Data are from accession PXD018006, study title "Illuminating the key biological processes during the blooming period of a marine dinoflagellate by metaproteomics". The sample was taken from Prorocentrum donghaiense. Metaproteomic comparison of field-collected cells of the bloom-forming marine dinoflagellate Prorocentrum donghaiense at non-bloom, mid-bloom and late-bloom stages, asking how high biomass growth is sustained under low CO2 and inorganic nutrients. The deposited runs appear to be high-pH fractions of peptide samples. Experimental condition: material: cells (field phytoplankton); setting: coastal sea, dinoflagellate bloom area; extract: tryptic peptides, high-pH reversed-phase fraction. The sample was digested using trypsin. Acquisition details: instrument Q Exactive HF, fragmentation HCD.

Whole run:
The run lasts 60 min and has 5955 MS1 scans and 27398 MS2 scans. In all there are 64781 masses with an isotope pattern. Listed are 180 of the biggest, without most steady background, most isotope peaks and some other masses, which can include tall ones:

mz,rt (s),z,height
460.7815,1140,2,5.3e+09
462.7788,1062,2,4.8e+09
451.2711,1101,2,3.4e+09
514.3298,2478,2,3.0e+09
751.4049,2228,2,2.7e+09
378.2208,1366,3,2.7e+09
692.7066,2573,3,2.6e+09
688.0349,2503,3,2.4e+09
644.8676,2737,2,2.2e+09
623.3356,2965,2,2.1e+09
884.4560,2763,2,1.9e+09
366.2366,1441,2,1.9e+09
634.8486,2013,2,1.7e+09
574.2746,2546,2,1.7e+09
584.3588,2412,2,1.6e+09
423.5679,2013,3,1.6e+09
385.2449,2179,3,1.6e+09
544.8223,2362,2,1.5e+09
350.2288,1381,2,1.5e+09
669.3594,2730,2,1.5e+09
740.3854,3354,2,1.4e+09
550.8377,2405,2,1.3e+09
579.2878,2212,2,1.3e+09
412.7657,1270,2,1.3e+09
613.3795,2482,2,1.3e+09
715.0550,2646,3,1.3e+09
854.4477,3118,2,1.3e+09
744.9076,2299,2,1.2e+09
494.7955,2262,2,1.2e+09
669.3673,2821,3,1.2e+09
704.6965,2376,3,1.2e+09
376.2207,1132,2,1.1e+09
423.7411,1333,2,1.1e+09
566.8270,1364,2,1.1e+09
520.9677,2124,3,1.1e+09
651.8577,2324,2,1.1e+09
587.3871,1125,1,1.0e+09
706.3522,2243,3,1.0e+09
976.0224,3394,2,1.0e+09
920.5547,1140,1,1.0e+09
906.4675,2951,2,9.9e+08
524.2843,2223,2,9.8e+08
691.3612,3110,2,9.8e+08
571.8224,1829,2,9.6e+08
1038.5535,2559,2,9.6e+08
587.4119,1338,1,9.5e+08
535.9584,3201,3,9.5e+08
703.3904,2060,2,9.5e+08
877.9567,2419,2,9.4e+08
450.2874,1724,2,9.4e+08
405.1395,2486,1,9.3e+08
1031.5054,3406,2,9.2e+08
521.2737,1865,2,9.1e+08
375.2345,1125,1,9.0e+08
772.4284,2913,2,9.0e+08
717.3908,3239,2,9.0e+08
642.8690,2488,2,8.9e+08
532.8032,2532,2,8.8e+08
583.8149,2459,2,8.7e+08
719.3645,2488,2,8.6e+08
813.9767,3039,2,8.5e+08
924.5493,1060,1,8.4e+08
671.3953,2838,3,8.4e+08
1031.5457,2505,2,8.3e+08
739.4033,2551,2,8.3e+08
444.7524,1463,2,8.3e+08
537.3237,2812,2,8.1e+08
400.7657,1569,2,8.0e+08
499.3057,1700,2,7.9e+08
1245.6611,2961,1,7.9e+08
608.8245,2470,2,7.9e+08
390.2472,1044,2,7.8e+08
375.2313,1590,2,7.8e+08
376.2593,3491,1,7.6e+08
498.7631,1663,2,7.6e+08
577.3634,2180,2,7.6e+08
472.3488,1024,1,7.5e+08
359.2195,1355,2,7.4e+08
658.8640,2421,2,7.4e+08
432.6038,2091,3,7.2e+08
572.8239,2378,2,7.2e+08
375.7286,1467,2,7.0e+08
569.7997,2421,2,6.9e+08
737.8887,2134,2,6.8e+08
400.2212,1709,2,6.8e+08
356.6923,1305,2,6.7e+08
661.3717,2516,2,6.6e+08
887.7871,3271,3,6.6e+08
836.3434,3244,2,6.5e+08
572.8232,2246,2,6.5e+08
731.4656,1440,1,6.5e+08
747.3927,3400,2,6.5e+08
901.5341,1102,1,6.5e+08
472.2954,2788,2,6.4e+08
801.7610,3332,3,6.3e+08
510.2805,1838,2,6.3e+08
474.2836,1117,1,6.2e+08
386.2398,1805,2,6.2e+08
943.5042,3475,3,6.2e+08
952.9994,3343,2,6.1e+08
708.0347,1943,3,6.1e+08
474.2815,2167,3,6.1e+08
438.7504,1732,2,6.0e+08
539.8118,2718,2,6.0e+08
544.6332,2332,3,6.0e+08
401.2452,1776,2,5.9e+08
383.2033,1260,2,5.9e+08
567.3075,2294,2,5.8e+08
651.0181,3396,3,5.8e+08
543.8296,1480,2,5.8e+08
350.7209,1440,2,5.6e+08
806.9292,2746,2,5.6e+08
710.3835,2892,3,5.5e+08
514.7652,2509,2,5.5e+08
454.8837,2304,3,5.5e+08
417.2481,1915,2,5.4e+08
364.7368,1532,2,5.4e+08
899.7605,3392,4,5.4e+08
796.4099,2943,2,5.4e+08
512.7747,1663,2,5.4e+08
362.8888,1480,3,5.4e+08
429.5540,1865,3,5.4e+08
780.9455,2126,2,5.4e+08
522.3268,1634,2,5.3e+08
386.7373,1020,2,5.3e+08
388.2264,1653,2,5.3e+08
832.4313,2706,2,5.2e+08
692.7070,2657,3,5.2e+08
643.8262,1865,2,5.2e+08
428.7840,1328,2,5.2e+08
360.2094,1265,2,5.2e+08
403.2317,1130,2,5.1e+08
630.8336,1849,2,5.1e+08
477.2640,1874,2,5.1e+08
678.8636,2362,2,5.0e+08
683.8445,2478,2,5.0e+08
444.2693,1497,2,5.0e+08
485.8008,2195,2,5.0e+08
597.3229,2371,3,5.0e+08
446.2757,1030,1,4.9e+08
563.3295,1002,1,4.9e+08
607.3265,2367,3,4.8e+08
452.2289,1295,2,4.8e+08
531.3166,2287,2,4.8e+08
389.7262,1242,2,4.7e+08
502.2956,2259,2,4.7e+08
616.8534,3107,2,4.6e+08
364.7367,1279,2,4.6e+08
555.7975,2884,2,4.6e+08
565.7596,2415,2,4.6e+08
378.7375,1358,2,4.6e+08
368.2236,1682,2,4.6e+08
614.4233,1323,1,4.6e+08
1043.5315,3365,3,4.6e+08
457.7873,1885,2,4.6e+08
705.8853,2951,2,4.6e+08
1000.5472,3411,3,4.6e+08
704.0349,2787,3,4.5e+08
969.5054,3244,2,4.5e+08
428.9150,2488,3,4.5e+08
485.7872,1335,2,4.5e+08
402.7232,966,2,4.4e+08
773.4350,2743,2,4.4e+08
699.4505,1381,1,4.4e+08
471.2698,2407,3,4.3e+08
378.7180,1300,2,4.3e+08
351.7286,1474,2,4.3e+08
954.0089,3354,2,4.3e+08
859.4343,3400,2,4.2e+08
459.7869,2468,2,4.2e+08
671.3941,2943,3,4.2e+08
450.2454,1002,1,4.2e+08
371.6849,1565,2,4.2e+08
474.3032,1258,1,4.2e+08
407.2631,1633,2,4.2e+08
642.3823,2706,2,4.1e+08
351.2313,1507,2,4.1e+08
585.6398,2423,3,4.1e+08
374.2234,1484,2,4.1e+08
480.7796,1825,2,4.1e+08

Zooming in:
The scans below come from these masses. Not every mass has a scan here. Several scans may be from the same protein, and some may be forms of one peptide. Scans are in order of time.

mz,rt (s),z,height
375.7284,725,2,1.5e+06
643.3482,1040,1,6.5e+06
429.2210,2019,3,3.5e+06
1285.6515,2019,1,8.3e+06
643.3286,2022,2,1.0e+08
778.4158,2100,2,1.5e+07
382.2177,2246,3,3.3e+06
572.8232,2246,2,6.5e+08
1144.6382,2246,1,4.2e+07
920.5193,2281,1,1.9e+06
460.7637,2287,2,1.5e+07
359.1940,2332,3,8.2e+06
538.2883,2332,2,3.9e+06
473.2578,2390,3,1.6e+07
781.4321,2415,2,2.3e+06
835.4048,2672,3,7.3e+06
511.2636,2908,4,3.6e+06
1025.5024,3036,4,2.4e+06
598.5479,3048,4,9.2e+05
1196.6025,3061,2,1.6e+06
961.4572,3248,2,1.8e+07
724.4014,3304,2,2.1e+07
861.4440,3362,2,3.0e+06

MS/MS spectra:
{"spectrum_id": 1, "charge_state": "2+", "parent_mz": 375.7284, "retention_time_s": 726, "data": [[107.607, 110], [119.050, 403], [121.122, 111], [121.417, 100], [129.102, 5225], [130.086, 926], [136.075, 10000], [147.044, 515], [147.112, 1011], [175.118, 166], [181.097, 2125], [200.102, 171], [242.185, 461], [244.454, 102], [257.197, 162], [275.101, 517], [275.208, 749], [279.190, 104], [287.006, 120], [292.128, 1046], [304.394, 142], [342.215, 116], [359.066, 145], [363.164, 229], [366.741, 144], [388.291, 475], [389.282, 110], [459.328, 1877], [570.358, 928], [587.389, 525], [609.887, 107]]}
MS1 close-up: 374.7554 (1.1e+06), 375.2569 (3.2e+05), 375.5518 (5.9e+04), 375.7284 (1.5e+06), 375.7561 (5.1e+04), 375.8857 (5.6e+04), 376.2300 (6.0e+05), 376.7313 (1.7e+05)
Ions assigned: 147.112 y1 | 275.208 y2 | 388.291 y3 | 459.328 y4 | 587.389 y6 | 292.128 b3 | 363.164 b4 | 129.102 y1-H2O | 130.086 y1-NH3 | 257.197 y2-H2O | 570.358 y6-NH3 | 200.102 int. GAA | 242.185 int. LK | 136.075 imm Y
Top hit: YGAALKK
How sure: 90%
From: Reverse transcriptase domain-containing protein (PCOR1329_LOCUS56266, A0ABN9VDR4, Prorocentrum cordatum)

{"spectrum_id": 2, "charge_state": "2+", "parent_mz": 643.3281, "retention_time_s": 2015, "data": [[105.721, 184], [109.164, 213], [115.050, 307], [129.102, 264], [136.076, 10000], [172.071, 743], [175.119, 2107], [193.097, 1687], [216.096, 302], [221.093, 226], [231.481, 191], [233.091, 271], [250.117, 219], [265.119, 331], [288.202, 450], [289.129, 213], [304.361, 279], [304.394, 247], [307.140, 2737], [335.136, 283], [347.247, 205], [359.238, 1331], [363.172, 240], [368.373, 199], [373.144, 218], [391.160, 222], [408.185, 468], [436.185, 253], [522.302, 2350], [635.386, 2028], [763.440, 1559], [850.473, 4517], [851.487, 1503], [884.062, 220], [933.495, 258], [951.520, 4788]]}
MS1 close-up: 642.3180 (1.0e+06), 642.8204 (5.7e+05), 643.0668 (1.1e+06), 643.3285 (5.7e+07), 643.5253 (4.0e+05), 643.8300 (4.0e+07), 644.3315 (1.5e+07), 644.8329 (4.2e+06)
Ions assigned: 175.119 y1 | 288.202 y2 | 359.238 y3 | 522.302 y4 | 635.386 y5 | 763.440 y6 | 850.473 y7 | 951.520 y8 | 115.050 b2 | 172.071 b3 | 335.136 b4 | 436.185 b5 | 307.140 a4 | 408.185 a5 | 193.097 int. GY-CO | 216.096 int. SQ | 221.093 int. GY | 265.119 int. YT | 136.076 imm Y
Top hit: GGGYTSQIYALR
How sure: 99%
From: PDZ domain-containing protein (PCOR1329_LOCUS12230, A0ABN9QIG8, Prorocentrum cordatum)

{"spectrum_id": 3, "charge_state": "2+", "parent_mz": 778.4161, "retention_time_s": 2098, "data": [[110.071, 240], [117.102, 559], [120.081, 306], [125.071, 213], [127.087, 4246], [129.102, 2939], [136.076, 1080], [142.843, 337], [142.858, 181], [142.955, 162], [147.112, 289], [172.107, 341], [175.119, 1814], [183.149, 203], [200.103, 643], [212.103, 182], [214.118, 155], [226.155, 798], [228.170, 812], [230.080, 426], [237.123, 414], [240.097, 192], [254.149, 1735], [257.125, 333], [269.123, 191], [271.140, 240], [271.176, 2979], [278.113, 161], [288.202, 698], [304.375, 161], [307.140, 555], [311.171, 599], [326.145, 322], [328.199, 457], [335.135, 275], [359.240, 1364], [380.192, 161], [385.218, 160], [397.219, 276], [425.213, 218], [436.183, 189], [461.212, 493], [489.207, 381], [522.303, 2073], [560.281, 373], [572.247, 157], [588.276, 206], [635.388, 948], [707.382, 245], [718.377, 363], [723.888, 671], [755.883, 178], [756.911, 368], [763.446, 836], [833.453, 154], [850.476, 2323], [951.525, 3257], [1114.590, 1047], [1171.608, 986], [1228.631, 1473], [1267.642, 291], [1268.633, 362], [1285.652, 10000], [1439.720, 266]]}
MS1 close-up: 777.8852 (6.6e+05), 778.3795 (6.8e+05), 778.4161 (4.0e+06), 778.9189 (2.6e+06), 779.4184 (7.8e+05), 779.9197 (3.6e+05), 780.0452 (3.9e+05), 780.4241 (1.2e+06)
Ions assigned: 175.119 y1 | 288.202 y2 | 359.240 y3 | 522.303 y4 | 635.388 y5 | 763.446 y6 | 850.476 y7 | 951.525 y8 | 1114.590 y9 | 1171.608 y10 | 1228.631 y11 | 1285.652 y12 | 271.176 b2 | 328.199 b3 | 385.218 b4 | 1268.633 b12 | 833.453 y7-NH3 | 1267.642 y12-H2O | 1439.720 y13-NH3 | 254.149 b2-NH3 | 311.171 b3-NH3 | 425.213 b5-NH3 | 588.276 b6-NH3 | 278.113 int. GGY | 335.135 int. GGGY | 136.076 imm Y
Top hit: VK[+43.0058]GGGYTSQIYALR
How sure: 50%
Other candidates: [+43.0058]-VKGGGYTSQIYALR 35%; other 15%
From: PDZ domain-containing protein (PCOR1329_LOCUS12230, A0ABN9QIG8, Prorocentrum cordatum)

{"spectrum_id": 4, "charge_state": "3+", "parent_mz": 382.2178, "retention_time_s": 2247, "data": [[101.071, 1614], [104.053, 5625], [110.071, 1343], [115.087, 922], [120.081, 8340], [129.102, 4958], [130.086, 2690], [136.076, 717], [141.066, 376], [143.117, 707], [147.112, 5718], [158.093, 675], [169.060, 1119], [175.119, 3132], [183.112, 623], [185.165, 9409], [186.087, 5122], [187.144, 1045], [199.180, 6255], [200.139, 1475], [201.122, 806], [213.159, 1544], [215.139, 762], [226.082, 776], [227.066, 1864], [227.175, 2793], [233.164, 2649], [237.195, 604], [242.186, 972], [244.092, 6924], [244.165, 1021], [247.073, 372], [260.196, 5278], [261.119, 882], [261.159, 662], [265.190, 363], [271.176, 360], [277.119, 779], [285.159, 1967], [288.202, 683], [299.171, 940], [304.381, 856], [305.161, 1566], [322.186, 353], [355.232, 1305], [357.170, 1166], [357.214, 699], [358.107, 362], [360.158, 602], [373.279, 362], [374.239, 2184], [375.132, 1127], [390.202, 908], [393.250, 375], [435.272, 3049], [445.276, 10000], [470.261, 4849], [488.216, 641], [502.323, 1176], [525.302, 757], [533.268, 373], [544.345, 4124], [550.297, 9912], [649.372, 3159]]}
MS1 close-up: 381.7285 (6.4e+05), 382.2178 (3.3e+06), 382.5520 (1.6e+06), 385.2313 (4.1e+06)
Ions assigned: 147.112 y1 | 260.196 y2 | 374.239 y3 | 445.276 y4 | 544.345 y5 | 227.175 b2 | 355.232 b3 | 470.261 b4 | 129.102 y1-H2O | 130.086 y1-NH3 | 242.186 y2-H2O | 357.214 y3-NH3 | 199.180 a2 | 299.171 int. ANL | 375.132 int. QDM | 488.216 int. IQDM | 101.071 imm Q | 104.053 imm M
Top hit: LIQDMVANLK
How sure: 99%
From: Uncharacterized protein (PCOR1329_LOCUS77233, A0ABN9XJJ5, Prorocentrum cordatum)

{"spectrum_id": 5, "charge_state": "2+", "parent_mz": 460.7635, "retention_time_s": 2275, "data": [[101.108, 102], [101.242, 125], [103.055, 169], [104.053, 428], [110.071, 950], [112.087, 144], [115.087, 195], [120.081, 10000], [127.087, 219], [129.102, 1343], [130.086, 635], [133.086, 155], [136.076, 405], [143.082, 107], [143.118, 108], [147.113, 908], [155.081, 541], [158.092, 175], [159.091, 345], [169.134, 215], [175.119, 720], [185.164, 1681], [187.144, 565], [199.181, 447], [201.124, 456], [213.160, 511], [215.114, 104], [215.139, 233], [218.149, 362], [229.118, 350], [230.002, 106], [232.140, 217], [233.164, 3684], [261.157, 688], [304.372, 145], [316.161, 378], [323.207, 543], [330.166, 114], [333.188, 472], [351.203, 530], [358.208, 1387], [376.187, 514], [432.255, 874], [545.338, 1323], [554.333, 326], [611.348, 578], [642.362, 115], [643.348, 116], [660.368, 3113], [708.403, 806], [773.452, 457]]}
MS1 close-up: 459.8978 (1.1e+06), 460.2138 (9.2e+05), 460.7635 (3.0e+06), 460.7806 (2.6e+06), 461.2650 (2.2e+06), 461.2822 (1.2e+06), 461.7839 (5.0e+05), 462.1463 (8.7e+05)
Ions assigned: 175.119 y1 | 232.140 y2 | 333.188 y3 | 432.255 y4 | 545.338 y5 | 660.368 y6 | 773.452 y7 | 261.157 b2 | 376.187 b3 | 158.092 y1-NH3 | 215.114 y2-NH3 | 316.161 y3-NH3 | 642.362 y6-H2O | 643.348 y6-NH3 | 233.164 a2 | 185.164 int. LV-CO | 201.124 int. VT | 213.160 int. LV | 229.118 int. LD | 112.087 imm R-NH3 | 120.081 imm F
Top hit: FLDLVTGR
How sure: 99%
From: Nucleotide-diphospho-sugar transferase domain-containing protein (PCOR1329_LOCUS67800, A0ABN9WLV0, Prorocentrum cordatum)

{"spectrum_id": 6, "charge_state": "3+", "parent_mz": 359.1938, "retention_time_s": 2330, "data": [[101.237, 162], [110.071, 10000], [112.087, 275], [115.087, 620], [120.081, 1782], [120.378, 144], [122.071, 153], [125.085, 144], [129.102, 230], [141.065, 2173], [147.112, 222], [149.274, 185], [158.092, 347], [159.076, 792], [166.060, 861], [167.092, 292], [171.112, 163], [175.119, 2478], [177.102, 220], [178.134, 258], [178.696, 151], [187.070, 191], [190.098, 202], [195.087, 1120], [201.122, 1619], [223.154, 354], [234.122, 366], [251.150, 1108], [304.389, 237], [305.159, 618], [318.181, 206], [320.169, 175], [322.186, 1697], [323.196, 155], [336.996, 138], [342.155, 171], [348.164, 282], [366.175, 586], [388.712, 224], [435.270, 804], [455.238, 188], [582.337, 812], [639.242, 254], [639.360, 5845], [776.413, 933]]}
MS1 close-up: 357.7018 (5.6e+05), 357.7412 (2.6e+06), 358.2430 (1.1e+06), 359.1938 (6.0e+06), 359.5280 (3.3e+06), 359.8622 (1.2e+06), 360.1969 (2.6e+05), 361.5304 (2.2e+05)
Ions assigned: 175.119 y1 | 322.186 y2 | 435.270 y3 | 582.337 y4 | 639.360 y5 | 776.413 y6 | 388.712 y6 2+ | 187.070 b2 | 158.092 y1-NH3 | 305.159 y2-NH3 | 159.076 a2 | 167.092 int. HG-CO | 195.087 int. HG | 223.154 int. LH-CO | 251.150 int. LH | 318.181 int. GFL | 342.155 int. HGF | 366.175 int. DLH | 455.238 int. LHGF | 110.071 imm H | 112.087 imm R-NH3 | 120.081 imm F
Top hit: ADLHGFLFR
How sure: 99%
From: Stalled ribosome sensor GCN1-like N-terminal domain-containing protein (PCOR1329_LOCUS24799, A0ABN9S081, Prorocentrum cordatum)

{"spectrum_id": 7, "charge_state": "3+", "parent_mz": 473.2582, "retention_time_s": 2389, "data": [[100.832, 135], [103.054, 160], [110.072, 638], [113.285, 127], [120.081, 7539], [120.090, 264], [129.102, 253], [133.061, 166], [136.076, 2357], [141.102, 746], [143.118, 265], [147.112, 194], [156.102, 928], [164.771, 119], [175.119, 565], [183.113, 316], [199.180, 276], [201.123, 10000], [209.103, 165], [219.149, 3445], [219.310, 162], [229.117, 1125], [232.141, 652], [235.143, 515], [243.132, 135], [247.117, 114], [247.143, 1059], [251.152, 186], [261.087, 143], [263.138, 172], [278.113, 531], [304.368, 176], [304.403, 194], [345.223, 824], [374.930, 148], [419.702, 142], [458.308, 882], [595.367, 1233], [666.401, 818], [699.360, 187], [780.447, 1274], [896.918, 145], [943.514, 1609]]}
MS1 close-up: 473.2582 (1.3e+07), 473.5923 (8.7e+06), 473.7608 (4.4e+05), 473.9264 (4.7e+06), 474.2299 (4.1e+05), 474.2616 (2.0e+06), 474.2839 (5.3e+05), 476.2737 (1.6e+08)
Ions assigned: 175.119 y1 | 232.141 y2 | 345.223 y3 | 458.308 y4 | 595.367 y5 | 666.401 y6 | 780.447 y7 | 943.514 y8 | 229.117 b2 | 201.123 a2 | 209.103 int. AH | 219.149 int. FV-CO | 235.143 int. VY-CO | 247.143 int. FV | 251.152 int. HL | 263.138 int. VY | 278.113 int. YN | 110.072 imm H | 120.081 imm F | 136.076 imm Y
Top hit: DIFVYNAHLIGR
How sure: 99%
From: CSD domain-containing protein (PCOR1329_LOCUS14223, A0ABN9QWW7, Prorocentrum cordatum)

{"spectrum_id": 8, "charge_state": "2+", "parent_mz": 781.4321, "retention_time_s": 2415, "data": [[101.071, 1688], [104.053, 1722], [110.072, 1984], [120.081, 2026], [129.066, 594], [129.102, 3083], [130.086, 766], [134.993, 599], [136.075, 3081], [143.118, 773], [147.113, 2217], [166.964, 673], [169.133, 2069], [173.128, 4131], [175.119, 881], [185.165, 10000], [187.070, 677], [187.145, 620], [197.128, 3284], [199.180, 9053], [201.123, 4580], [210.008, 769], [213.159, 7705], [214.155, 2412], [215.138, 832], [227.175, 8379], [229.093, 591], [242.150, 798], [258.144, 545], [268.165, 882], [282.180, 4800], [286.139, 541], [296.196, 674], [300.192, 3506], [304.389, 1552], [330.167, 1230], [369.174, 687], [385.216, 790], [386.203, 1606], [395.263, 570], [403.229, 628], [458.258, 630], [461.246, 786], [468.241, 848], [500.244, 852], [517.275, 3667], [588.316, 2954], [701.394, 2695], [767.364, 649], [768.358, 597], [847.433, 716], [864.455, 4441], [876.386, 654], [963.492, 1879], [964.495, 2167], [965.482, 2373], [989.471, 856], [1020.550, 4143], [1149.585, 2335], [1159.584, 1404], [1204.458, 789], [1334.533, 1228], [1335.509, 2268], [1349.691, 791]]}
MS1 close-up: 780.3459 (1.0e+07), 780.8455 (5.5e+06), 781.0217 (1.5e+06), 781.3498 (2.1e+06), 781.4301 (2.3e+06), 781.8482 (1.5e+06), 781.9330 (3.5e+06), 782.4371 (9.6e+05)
Ions assigned: 147.113 y1 | 403.229 y3 | 517.275 y4 | 588.316 y5 | 701.394 y6 | 864.455 y7 | 1020.550 y9 | 1149.585 y10 | 1349.691 y12 | 213.159 b2 | 300.192 b3 | 129.102 y1-H2O | 130.086 y1-NH3 | 258.144 y2-NH3 | 386.203 y3-NH3 | 500.244 y4-NH3 | 847.433 y7-NH3 | 282.180 b3-H2O | 395.263 b4-H2O | 185.165 a2 | 173.128 int. LS-CO | 187.070 int. EG | 201.123 int. LS | 286.139 int. EGV | 330.167 int. SLE | 101.071 imm Q | 136.075 imm Y
Top hit: VLSLEGVYLANQQK
How sure: 99%
From: Kazal-like domain-containing protein (PCOR1329_LOCUS14516, A0ABN9QVP4, Prorocentrum cordatum)

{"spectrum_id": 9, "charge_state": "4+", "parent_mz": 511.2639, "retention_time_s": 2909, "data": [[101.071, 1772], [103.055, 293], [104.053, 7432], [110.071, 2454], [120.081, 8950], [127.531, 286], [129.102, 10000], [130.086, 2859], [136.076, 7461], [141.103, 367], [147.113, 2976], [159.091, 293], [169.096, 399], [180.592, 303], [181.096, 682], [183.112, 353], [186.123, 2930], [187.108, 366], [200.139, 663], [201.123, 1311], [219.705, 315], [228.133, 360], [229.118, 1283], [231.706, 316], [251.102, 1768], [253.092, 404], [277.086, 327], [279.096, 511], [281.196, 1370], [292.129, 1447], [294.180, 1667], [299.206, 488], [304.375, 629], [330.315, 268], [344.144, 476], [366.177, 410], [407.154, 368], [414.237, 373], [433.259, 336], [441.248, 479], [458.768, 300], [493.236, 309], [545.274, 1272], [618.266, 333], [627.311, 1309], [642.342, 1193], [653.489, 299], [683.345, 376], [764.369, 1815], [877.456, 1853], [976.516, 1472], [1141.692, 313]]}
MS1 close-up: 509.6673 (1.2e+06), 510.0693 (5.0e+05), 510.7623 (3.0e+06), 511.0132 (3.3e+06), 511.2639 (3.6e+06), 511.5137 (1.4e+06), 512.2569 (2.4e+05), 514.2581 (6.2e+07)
Ions assigned: 147.113 y1 | 294.180 y2 | 441.248 y3 | 627.311 y5 | 764.369 y6 | 877.456 y7 | 976.516 y8 | 545.274 b5 | 129.102 y1-H2O | 130.086 y1-NH3 | 186.123 int. GK | 200.139 int. QV-CO | 201.123 int. LD-CO | 228.133 int. QV | 229.118 int. LD | 251.102 int. DY-CO | 253.092 int. HD | 279.096 int. DY | 292.129 int. YQ | 299.206 int. GKL | 344.144 int. DID | 366.177 int. LHD | 407.154 int. DYQ | 101.071 imm Q | 104.053 imm M | 110.071 imm H | 120.081 imm F | 136.076 imm Y
Top hit: MGKLDIDYQVLHDAFFK isolated at M+2
How sure: 99%
From: PSP proline-rich domain-containing protein (PCOR1329_LOCUS75537, A0ABN9XG28, Prorocentrum cordatum)

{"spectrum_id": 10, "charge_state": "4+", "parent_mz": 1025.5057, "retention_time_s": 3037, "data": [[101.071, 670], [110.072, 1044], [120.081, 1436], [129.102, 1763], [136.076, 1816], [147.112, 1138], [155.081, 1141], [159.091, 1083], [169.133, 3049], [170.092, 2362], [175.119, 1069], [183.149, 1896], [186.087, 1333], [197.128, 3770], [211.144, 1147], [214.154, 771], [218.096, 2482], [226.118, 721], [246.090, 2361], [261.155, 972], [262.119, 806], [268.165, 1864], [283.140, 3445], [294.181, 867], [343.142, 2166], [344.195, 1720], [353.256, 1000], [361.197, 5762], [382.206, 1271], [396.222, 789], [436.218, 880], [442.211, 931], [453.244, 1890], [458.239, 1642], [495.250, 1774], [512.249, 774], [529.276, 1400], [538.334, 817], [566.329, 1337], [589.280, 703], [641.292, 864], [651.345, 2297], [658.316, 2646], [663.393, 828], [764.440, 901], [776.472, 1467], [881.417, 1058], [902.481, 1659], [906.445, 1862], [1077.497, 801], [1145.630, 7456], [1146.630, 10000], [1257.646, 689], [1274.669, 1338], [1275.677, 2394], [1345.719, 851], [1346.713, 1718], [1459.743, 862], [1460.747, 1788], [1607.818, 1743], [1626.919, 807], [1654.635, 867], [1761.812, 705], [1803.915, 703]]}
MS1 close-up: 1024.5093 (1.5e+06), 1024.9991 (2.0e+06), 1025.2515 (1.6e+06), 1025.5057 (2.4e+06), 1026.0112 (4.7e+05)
Ions assigned: 175.119 y1 | 361.197 y2 | 906.445 y7 | 1077.497 y9 | 1761.812 y15 | 881.417 y15 2+ | 211.144 b2 | 268.165 b3 | 566.329 b6 | 663.393 b7 | 776.472 b8 | 1460.747 b15-H2O | 183.149 a2 | 538.334 a6 | 186.087 int. AGG | 283.140 int. NAP | 294.181 int. PPV | 382.206 int. PGLN | 396.222 int. LNAP | 453.244 int. PGLNA | 101.071 imm Q | 110.072 imm H | 120.081 imm F | 136.076 imm Y | 159.091 imm W
Top hit: IPGLNAPIPQGAEYGYHAGGWGKPPVDEFGNPLYGDWR isolated at M+3
How sure: 90%
From: PSP proline-rich domain-containing protein (PCOR1329_LOCUS75537, A0ABN9XG28, Prorocentrum cordatum)

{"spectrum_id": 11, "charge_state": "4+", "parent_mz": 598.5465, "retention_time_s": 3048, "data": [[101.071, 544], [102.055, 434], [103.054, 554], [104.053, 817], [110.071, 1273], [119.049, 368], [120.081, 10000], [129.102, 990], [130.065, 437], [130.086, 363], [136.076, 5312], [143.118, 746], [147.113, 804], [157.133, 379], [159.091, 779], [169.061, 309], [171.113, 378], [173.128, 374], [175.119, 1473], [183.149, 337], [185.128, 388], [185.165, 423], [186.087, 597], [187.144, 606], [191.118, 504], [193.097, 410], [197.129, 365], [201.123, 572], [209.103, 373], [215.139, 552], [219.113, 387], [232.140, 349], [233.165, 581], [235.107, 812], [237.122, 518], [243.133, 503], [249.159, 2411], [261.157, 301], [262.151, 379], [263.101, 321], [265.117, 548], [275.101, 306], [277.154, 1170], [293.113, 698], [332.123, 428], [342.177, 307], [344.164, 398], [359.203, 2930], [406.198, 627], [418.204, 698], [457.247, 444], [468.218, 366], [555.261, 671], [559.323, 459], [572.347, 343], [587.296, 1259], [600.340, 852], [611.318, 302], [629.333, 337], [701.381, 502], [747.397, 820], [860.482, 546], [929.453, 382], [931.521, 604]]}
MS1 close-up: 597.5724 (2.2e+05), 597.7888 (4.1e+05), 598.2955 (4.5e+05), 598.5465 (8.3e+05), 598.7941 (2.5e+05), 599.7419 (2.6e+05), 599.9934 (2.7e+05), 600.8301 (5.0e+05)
Ions assigned: 175.119 y1 | 262.151 y2 | 359.203 y3 | 559.323 y5 | 747.397 y7 | 860.482 y8 | 931.521 y9 | 277.154 b2 | 406.198 b3 | 342.177 y3-NH3 | 249.159 a2 | 157.133 int. AI-CO | 173.128 int. IS-CO | 185.128 int. AI | 191.118 int. FA-CO | 201.123 int. IS | 209.103 int. AH | 215.139 int. LE-CO | 219.113 int. FA | 243.133 int. LE | 265.117 int. EY-CO | 275.101 int. EY-H2O | 293.113 int. EY | 102.055 imm E | 110.071 imm H | 120.081 imm F | 136.076 imm Y
Top hit: YLEYEFFATSAHAISTSLPSR isolated at M+1
How sure: 90%
From: UBA domain-containing protein (PCOR1329_LOCUS38828, A0ABN9TG70, Prorocentrum cordatum)

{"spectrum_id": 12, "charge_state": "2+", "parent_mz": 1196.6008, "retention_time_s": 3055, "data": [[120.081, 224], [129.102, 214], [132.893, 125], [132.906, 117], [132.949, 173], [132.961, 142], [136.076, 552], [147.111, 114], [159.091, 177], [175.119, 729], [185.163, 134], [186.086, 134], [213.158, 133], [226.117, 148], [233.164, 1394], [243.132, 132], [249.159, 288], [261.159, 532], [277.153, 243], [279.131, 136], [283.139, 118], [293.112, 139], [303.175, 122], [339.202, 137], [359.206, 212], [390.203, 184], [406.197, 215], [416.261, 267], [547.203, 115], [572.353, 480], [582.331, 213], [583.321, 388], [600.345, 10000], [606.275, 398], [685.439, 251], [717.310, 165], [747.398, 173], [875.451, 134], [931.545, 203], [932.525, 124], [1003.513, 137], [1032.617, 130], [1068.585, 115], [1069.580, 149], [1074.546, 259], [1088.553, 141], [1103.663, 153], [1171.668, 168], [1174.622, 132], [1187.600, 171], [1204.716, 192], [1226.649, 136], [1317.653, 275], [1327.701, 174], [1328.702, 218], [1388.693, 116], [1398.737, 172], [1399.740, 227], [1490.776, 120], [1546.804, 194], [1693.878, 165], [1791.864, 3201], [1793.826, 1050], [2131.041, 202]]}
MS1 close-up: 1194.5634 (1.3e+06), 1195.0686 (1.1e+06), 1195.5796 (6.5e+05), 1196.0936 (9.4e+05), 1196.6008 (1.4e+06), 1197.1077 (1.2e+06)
Ions assigned: 175.119 y1 | 359.206 y3 | 747.398 y7 | 1068.585 y10 | 1226.649 y12 | 1327.701 y13 | 1398.737 y14 | 277.153 b2 | 406.197 b3 | 249.159 a2 | 120.081 imm F | 136.076 imm Y | 1069.580 y10 isotope | 1328.702 y13 isotope | 1399.740 y14 isotope
Top hit: YLEYEFFATSAHAISTSLPSR isolated at M+2
How sure: 90%
From: UBA domain-containing protein (PCOR1329_LOCUS38828, A0ABN9TG70, Prorocentrum cordatum)

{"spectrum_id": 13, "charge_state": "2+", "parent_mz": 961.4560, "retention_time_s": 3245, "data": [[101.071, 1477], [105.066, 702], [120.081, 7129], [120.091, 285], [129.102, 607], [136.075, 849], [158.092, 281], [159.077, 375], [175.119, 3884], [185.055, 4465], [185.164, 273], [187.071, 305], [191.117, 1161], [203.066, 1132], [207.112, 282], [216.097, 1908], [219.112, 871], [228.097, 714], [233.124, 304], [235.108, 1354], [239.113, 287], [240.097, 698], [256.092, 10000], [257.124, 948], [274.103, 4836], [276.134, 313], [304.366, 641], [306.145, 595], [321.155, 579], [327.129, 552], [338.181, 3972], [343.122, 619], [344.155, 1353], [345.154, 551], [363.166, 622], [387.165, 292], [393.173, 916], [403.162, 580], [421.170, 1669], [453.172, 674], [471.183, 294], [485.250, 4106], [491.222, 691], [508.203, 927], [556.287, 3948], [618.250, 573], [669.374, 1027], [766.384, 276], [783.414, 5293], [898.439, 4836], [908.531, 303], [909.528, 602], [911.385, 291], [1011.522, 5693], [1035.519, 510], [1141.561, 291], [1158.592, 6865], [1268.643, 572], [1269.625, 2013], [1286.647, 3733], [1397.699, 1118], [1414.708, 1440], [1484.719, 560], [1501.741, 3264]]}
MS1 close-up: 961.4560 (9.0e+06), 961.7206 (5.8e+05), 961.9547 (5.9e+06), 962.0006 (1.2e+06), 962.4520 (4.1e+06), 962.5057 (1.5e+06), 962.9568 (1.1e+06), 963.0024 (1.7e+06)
Ions assigned: 175.119 y1 | 338.181 y2 | 485.250 y3 | 556.287 y4 | 669.374 y5 | 783.414 y6 | 898.439 y7 | 1011.522 y8 | 1158.592 y9 | 1286.647 y10 | 1414.708 y11 | 1501.741 y12 | 203.066 b2 | 274.103 b3 | 421.170 b4 | 508.203 b5 | 911.385 b8 | 158.092 y1-NH3 | 321.155 y2-NH3 | 766.384 y6-NH3 | 1141.561 y9-NH3 | 1268.643 y10-H2O | 1269.625 y10-NH3 | 1484.719 y12-NH3 | 185.055 b2-H2O | 256.092 b3-H2O | 403.162 b4-H2O | 618.250 b6-H2O | 393.173 a4 | 159.077 int. SA | 191.117 int. AF-CO | 207.112 int. FS-CO | 216.097 int. SQ | 219.112 int. AF | 235.108 int. FS | 257.124 int. QQ | 276.134 int. QF | 306.145 int. SAF | 344.155 int. SQQ | 345.154 int. FSQ-H2O | 363.166 int. FSQ | 491.222 int. FSQQ | 101.071 imm Q | 120.081 imm F | 136.075 imm Y
Top hit: DSAFSQQFLDNLAFYR
How sure: 99%
From: PSI subunit V (PCOR1329_LOCUS4116, A0ABN9PLS6, Prorocentrum cordatum)

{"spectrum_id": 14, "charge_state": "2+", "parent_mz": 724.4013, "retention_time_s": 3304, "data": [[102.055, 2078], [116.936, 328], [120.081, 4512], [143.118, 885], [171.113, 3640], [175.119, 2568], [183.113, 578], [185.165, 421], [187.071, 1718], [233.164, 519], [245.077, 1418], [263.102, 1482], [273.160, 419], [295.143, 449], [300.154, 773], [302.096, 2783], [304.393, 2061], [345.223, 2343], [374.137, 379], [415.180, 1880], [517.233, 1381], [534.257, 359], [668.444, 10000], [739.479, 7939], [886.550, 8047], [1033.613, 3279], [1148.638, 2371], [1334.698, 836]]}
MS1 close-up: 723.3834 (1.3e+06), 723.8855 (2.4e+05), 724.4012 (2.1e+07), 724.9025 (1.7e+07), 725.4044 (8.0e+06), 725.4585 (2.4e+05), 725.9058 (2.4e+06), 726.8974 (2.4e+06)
Ions assigned: 175.119 y1 | 345.223 y3 | 668.444 y6 | 739.479 y7 | 886.550 y8 | 1033.613 y9 | 1148.638 y10 | 1334.698 y12 | 171.113 b2 | 300.154 b3 | 415.180 b4 | 143.118 a2 | 187.071 int. GE | 245.077 int. ED | 263.102 int. DF | 295.143 int. FF | 302.096 int. GED | 102.055 imm E | 120.081 imm F
Top hit: LGEDFFAPLIGIR
How sure: 99%
From: CSD domain-containing protein (PCOR1329_LOCUS14223, A0ABN9QWW7, Prorocentrum cordatum)

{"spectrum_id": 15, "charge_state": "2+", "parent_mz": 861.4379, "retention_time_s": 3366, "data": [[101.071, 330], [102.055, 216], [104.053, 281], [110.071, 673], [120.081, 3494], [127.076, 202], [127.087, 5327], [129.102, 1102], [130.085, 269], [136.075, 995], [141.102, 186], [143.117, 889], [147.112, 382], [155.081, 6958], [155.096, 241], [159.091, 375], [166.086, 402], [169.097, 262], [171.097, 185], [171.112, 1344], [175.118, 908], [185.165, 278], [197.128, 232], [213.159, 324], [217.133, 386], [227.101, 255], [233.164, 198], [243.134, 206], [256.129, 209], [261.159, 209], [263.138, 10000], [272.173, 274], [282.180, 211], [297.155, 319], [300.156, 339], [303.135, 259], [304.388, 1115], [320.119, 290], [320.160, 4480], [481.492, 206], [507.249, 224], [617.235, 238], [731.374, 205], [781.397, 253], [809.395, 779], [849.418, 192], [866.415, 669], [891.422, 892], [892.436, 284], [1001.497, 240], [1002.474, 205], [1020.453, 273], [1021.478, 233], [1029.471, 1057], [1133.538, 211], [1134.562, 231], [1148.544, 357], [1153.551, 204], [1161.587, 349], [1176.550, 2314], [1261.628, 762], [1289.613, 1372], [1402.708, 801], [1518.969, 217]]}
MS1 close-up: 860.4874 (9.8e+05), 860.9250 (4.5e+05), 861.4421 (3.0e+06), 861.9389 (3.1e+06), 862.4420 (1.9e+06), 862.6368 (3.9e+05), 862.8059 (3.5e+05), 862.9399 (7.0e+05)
Ions assigned: 166.086 y1 | 263.138 y2 | 320.160 y3 | 171.112 b2 | 300.156 b3 | 809.395 b8 | 866.415 b9 | 1029.471 b10 | 1176.550 b11 | 1289.613 b12 | 1402.708 b13 | 143.117 a2 | 781.397 a8 | 1148.544 a11 | 1261.628 a12 | 127.087 int. GP-CO | 155.081 int. GP | 233.164 int. FI-CO | 243.134 int. LE | 261.159 int. FI | 102.055 imm E | 104.053 imm M | 110.071 imm H | 120.081 imm F | 136.075 imm Y
Top hit: GLEIGMAHGYFIIGPF
How sure: 99%
From: PSI subunit V (PCOR1329_LOCUS4116, A0ABN9PLS6, Prorocentrum cordatum)

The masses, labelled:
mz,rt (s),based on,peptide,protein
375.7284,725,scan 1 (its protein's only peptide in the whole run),YGAALKK,Reverse transcriptase domain-containing protein (A0ABN9VDR4) (rests on one peptide)
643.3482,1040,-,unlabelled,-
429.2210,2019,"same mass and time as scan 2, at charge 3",GGGYTSQIYALR,PDZ domain-containing protein (A0ABN9QIG8)
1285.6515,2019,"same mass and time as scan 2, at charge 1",GGGYTSQIYALR,PDZ domain-containing protein (A0ABN9QIG8)
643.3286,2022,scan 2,GGGYTSQIYALR,PDZ domain-containing protein (A0ABN9QIG8)
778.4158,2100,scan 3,VK[+43.0058]GGGYTSQIYALR (site uncertain),PDZ domain-containing protein (A0ABN9QIG8)
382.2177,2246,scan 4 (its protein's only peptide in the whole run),LIQDMVANLK,Uncharacterized protein (A0ABN9XJJ5) (rests on one peptide)
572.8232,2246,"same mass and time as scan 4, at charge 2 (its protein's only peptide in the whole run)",LIQDMVANLK,Uncharacterized protein (A0ABN9XJJ5) (rests on one peptide)
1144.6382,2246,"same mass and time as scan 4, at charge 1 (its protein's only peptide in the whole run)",LIQDMVANLK,Uncharacterized protein (A0ABN9XJJ5) (rests on one peptide)
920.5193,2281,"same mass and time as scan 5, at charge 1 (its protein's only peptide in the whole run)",FLDLVTGR,Nucleotide-diphospho-sugar transferase domain-containing protein (A0ABN9WLV0) (rests on one peptide)
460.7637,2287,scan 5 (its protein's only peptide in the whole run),FLDLVTGR,Nucleotide-diphospho-sugar transferase domain-containing protein (A0ABN9WLV0) (rests on one peptide)
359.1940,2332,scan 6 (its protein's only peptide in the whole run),ADLHGFLFR,Stalled ribosome sensor GCN1-like N-terminal domain-containing protein (A0ABN9S081) (rests on one peptide)
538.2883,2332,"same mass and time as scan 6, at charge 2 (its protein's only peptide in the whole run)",ADLHGFLFR,Stalled ribosome sensor GCN1-like N-terminal domain-containing protein (A0ABN9S081) (rests on one peptide)
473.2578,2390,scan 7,DIFVYNAHLIGR,CSD domain-containing protein (A0ABN9QWW7)
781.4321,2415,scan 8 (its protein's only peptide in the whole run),VLSLEGVYLANQQK,Kazal-like domain-containing protein (A0ABN9QVP4) (rests on one peptide)
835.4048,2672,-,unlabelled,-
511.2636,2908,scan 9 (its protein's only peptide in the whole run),MGKLDIDYQVLHDAFFK isolated at M+2,PSP proline-rich domain-containing protein (A0ABN9XG28) (rests on one peptide)
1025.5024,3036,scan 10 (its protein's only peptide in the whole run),IPGLNAPIPQGAEYGYHAGGWGKPPVDEFGNPLYGDWR isolated at M+3,PSP proline-rich domain-containing protein (A0ABN9XG28) (rests on one peptide)
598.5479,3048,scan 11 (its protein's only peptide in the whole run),YLEYEFFATSAHAISTSLPSR isolated at M+1,UBA domain-containing protein (A0ABN9TG70) (rests on one peptide)
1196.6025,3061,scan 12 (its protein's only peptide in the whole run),YLEYEFFATSAHAISTSLPSR isolated at M+2,UBA domain-containing protein (A0ABN9TG70) (rests on one peptide)
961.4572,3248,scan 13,DSAFSQQFLDNLAFYR,PSI subunit V (A0ABN9PLS6)
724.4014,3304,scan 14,LGEDFFAPLIGIR,CSD domain-containing protein (A0ABN9QWW7)
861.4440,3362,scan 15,GLEIGMAHGYFIIGPF,PSI subunit V (A0ABN9PLS6)

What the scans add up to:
- Scans 2 and 3: 2 peptides of PDZ domain-containing protein (PCOR1329_LOCUS12230, A0ABN9QIG8, Prorocentrum cordatum). These scans cover residues 77-90 of its 764 residues.
- Scans 7 and 14: 2 peptides of CSD domain-containing protein (PCOR1329_LOCUS14223, A0ABN9QWW7, Prorocentrum cordatum). These scans cover residues 63-75 and 120-131 of its 708 residues.
- Scans 9 and 10: 2 peptides of PSP proline-rich domain-containing protein (PCOR1329_LOCUS75537, A0ABN9XG28, Prorocentrum cordatum). These scans cover residues 320-336 and 404-441 of its 834 residues.
- Scans 13 and 15: 2 peptides of PSI subunit V (PCOR1329_LOCUS4116, A0ABN9PLS6, Prorocentrum cordatum). These scans cover residues 264-279 and 288-303 of its 496 residues.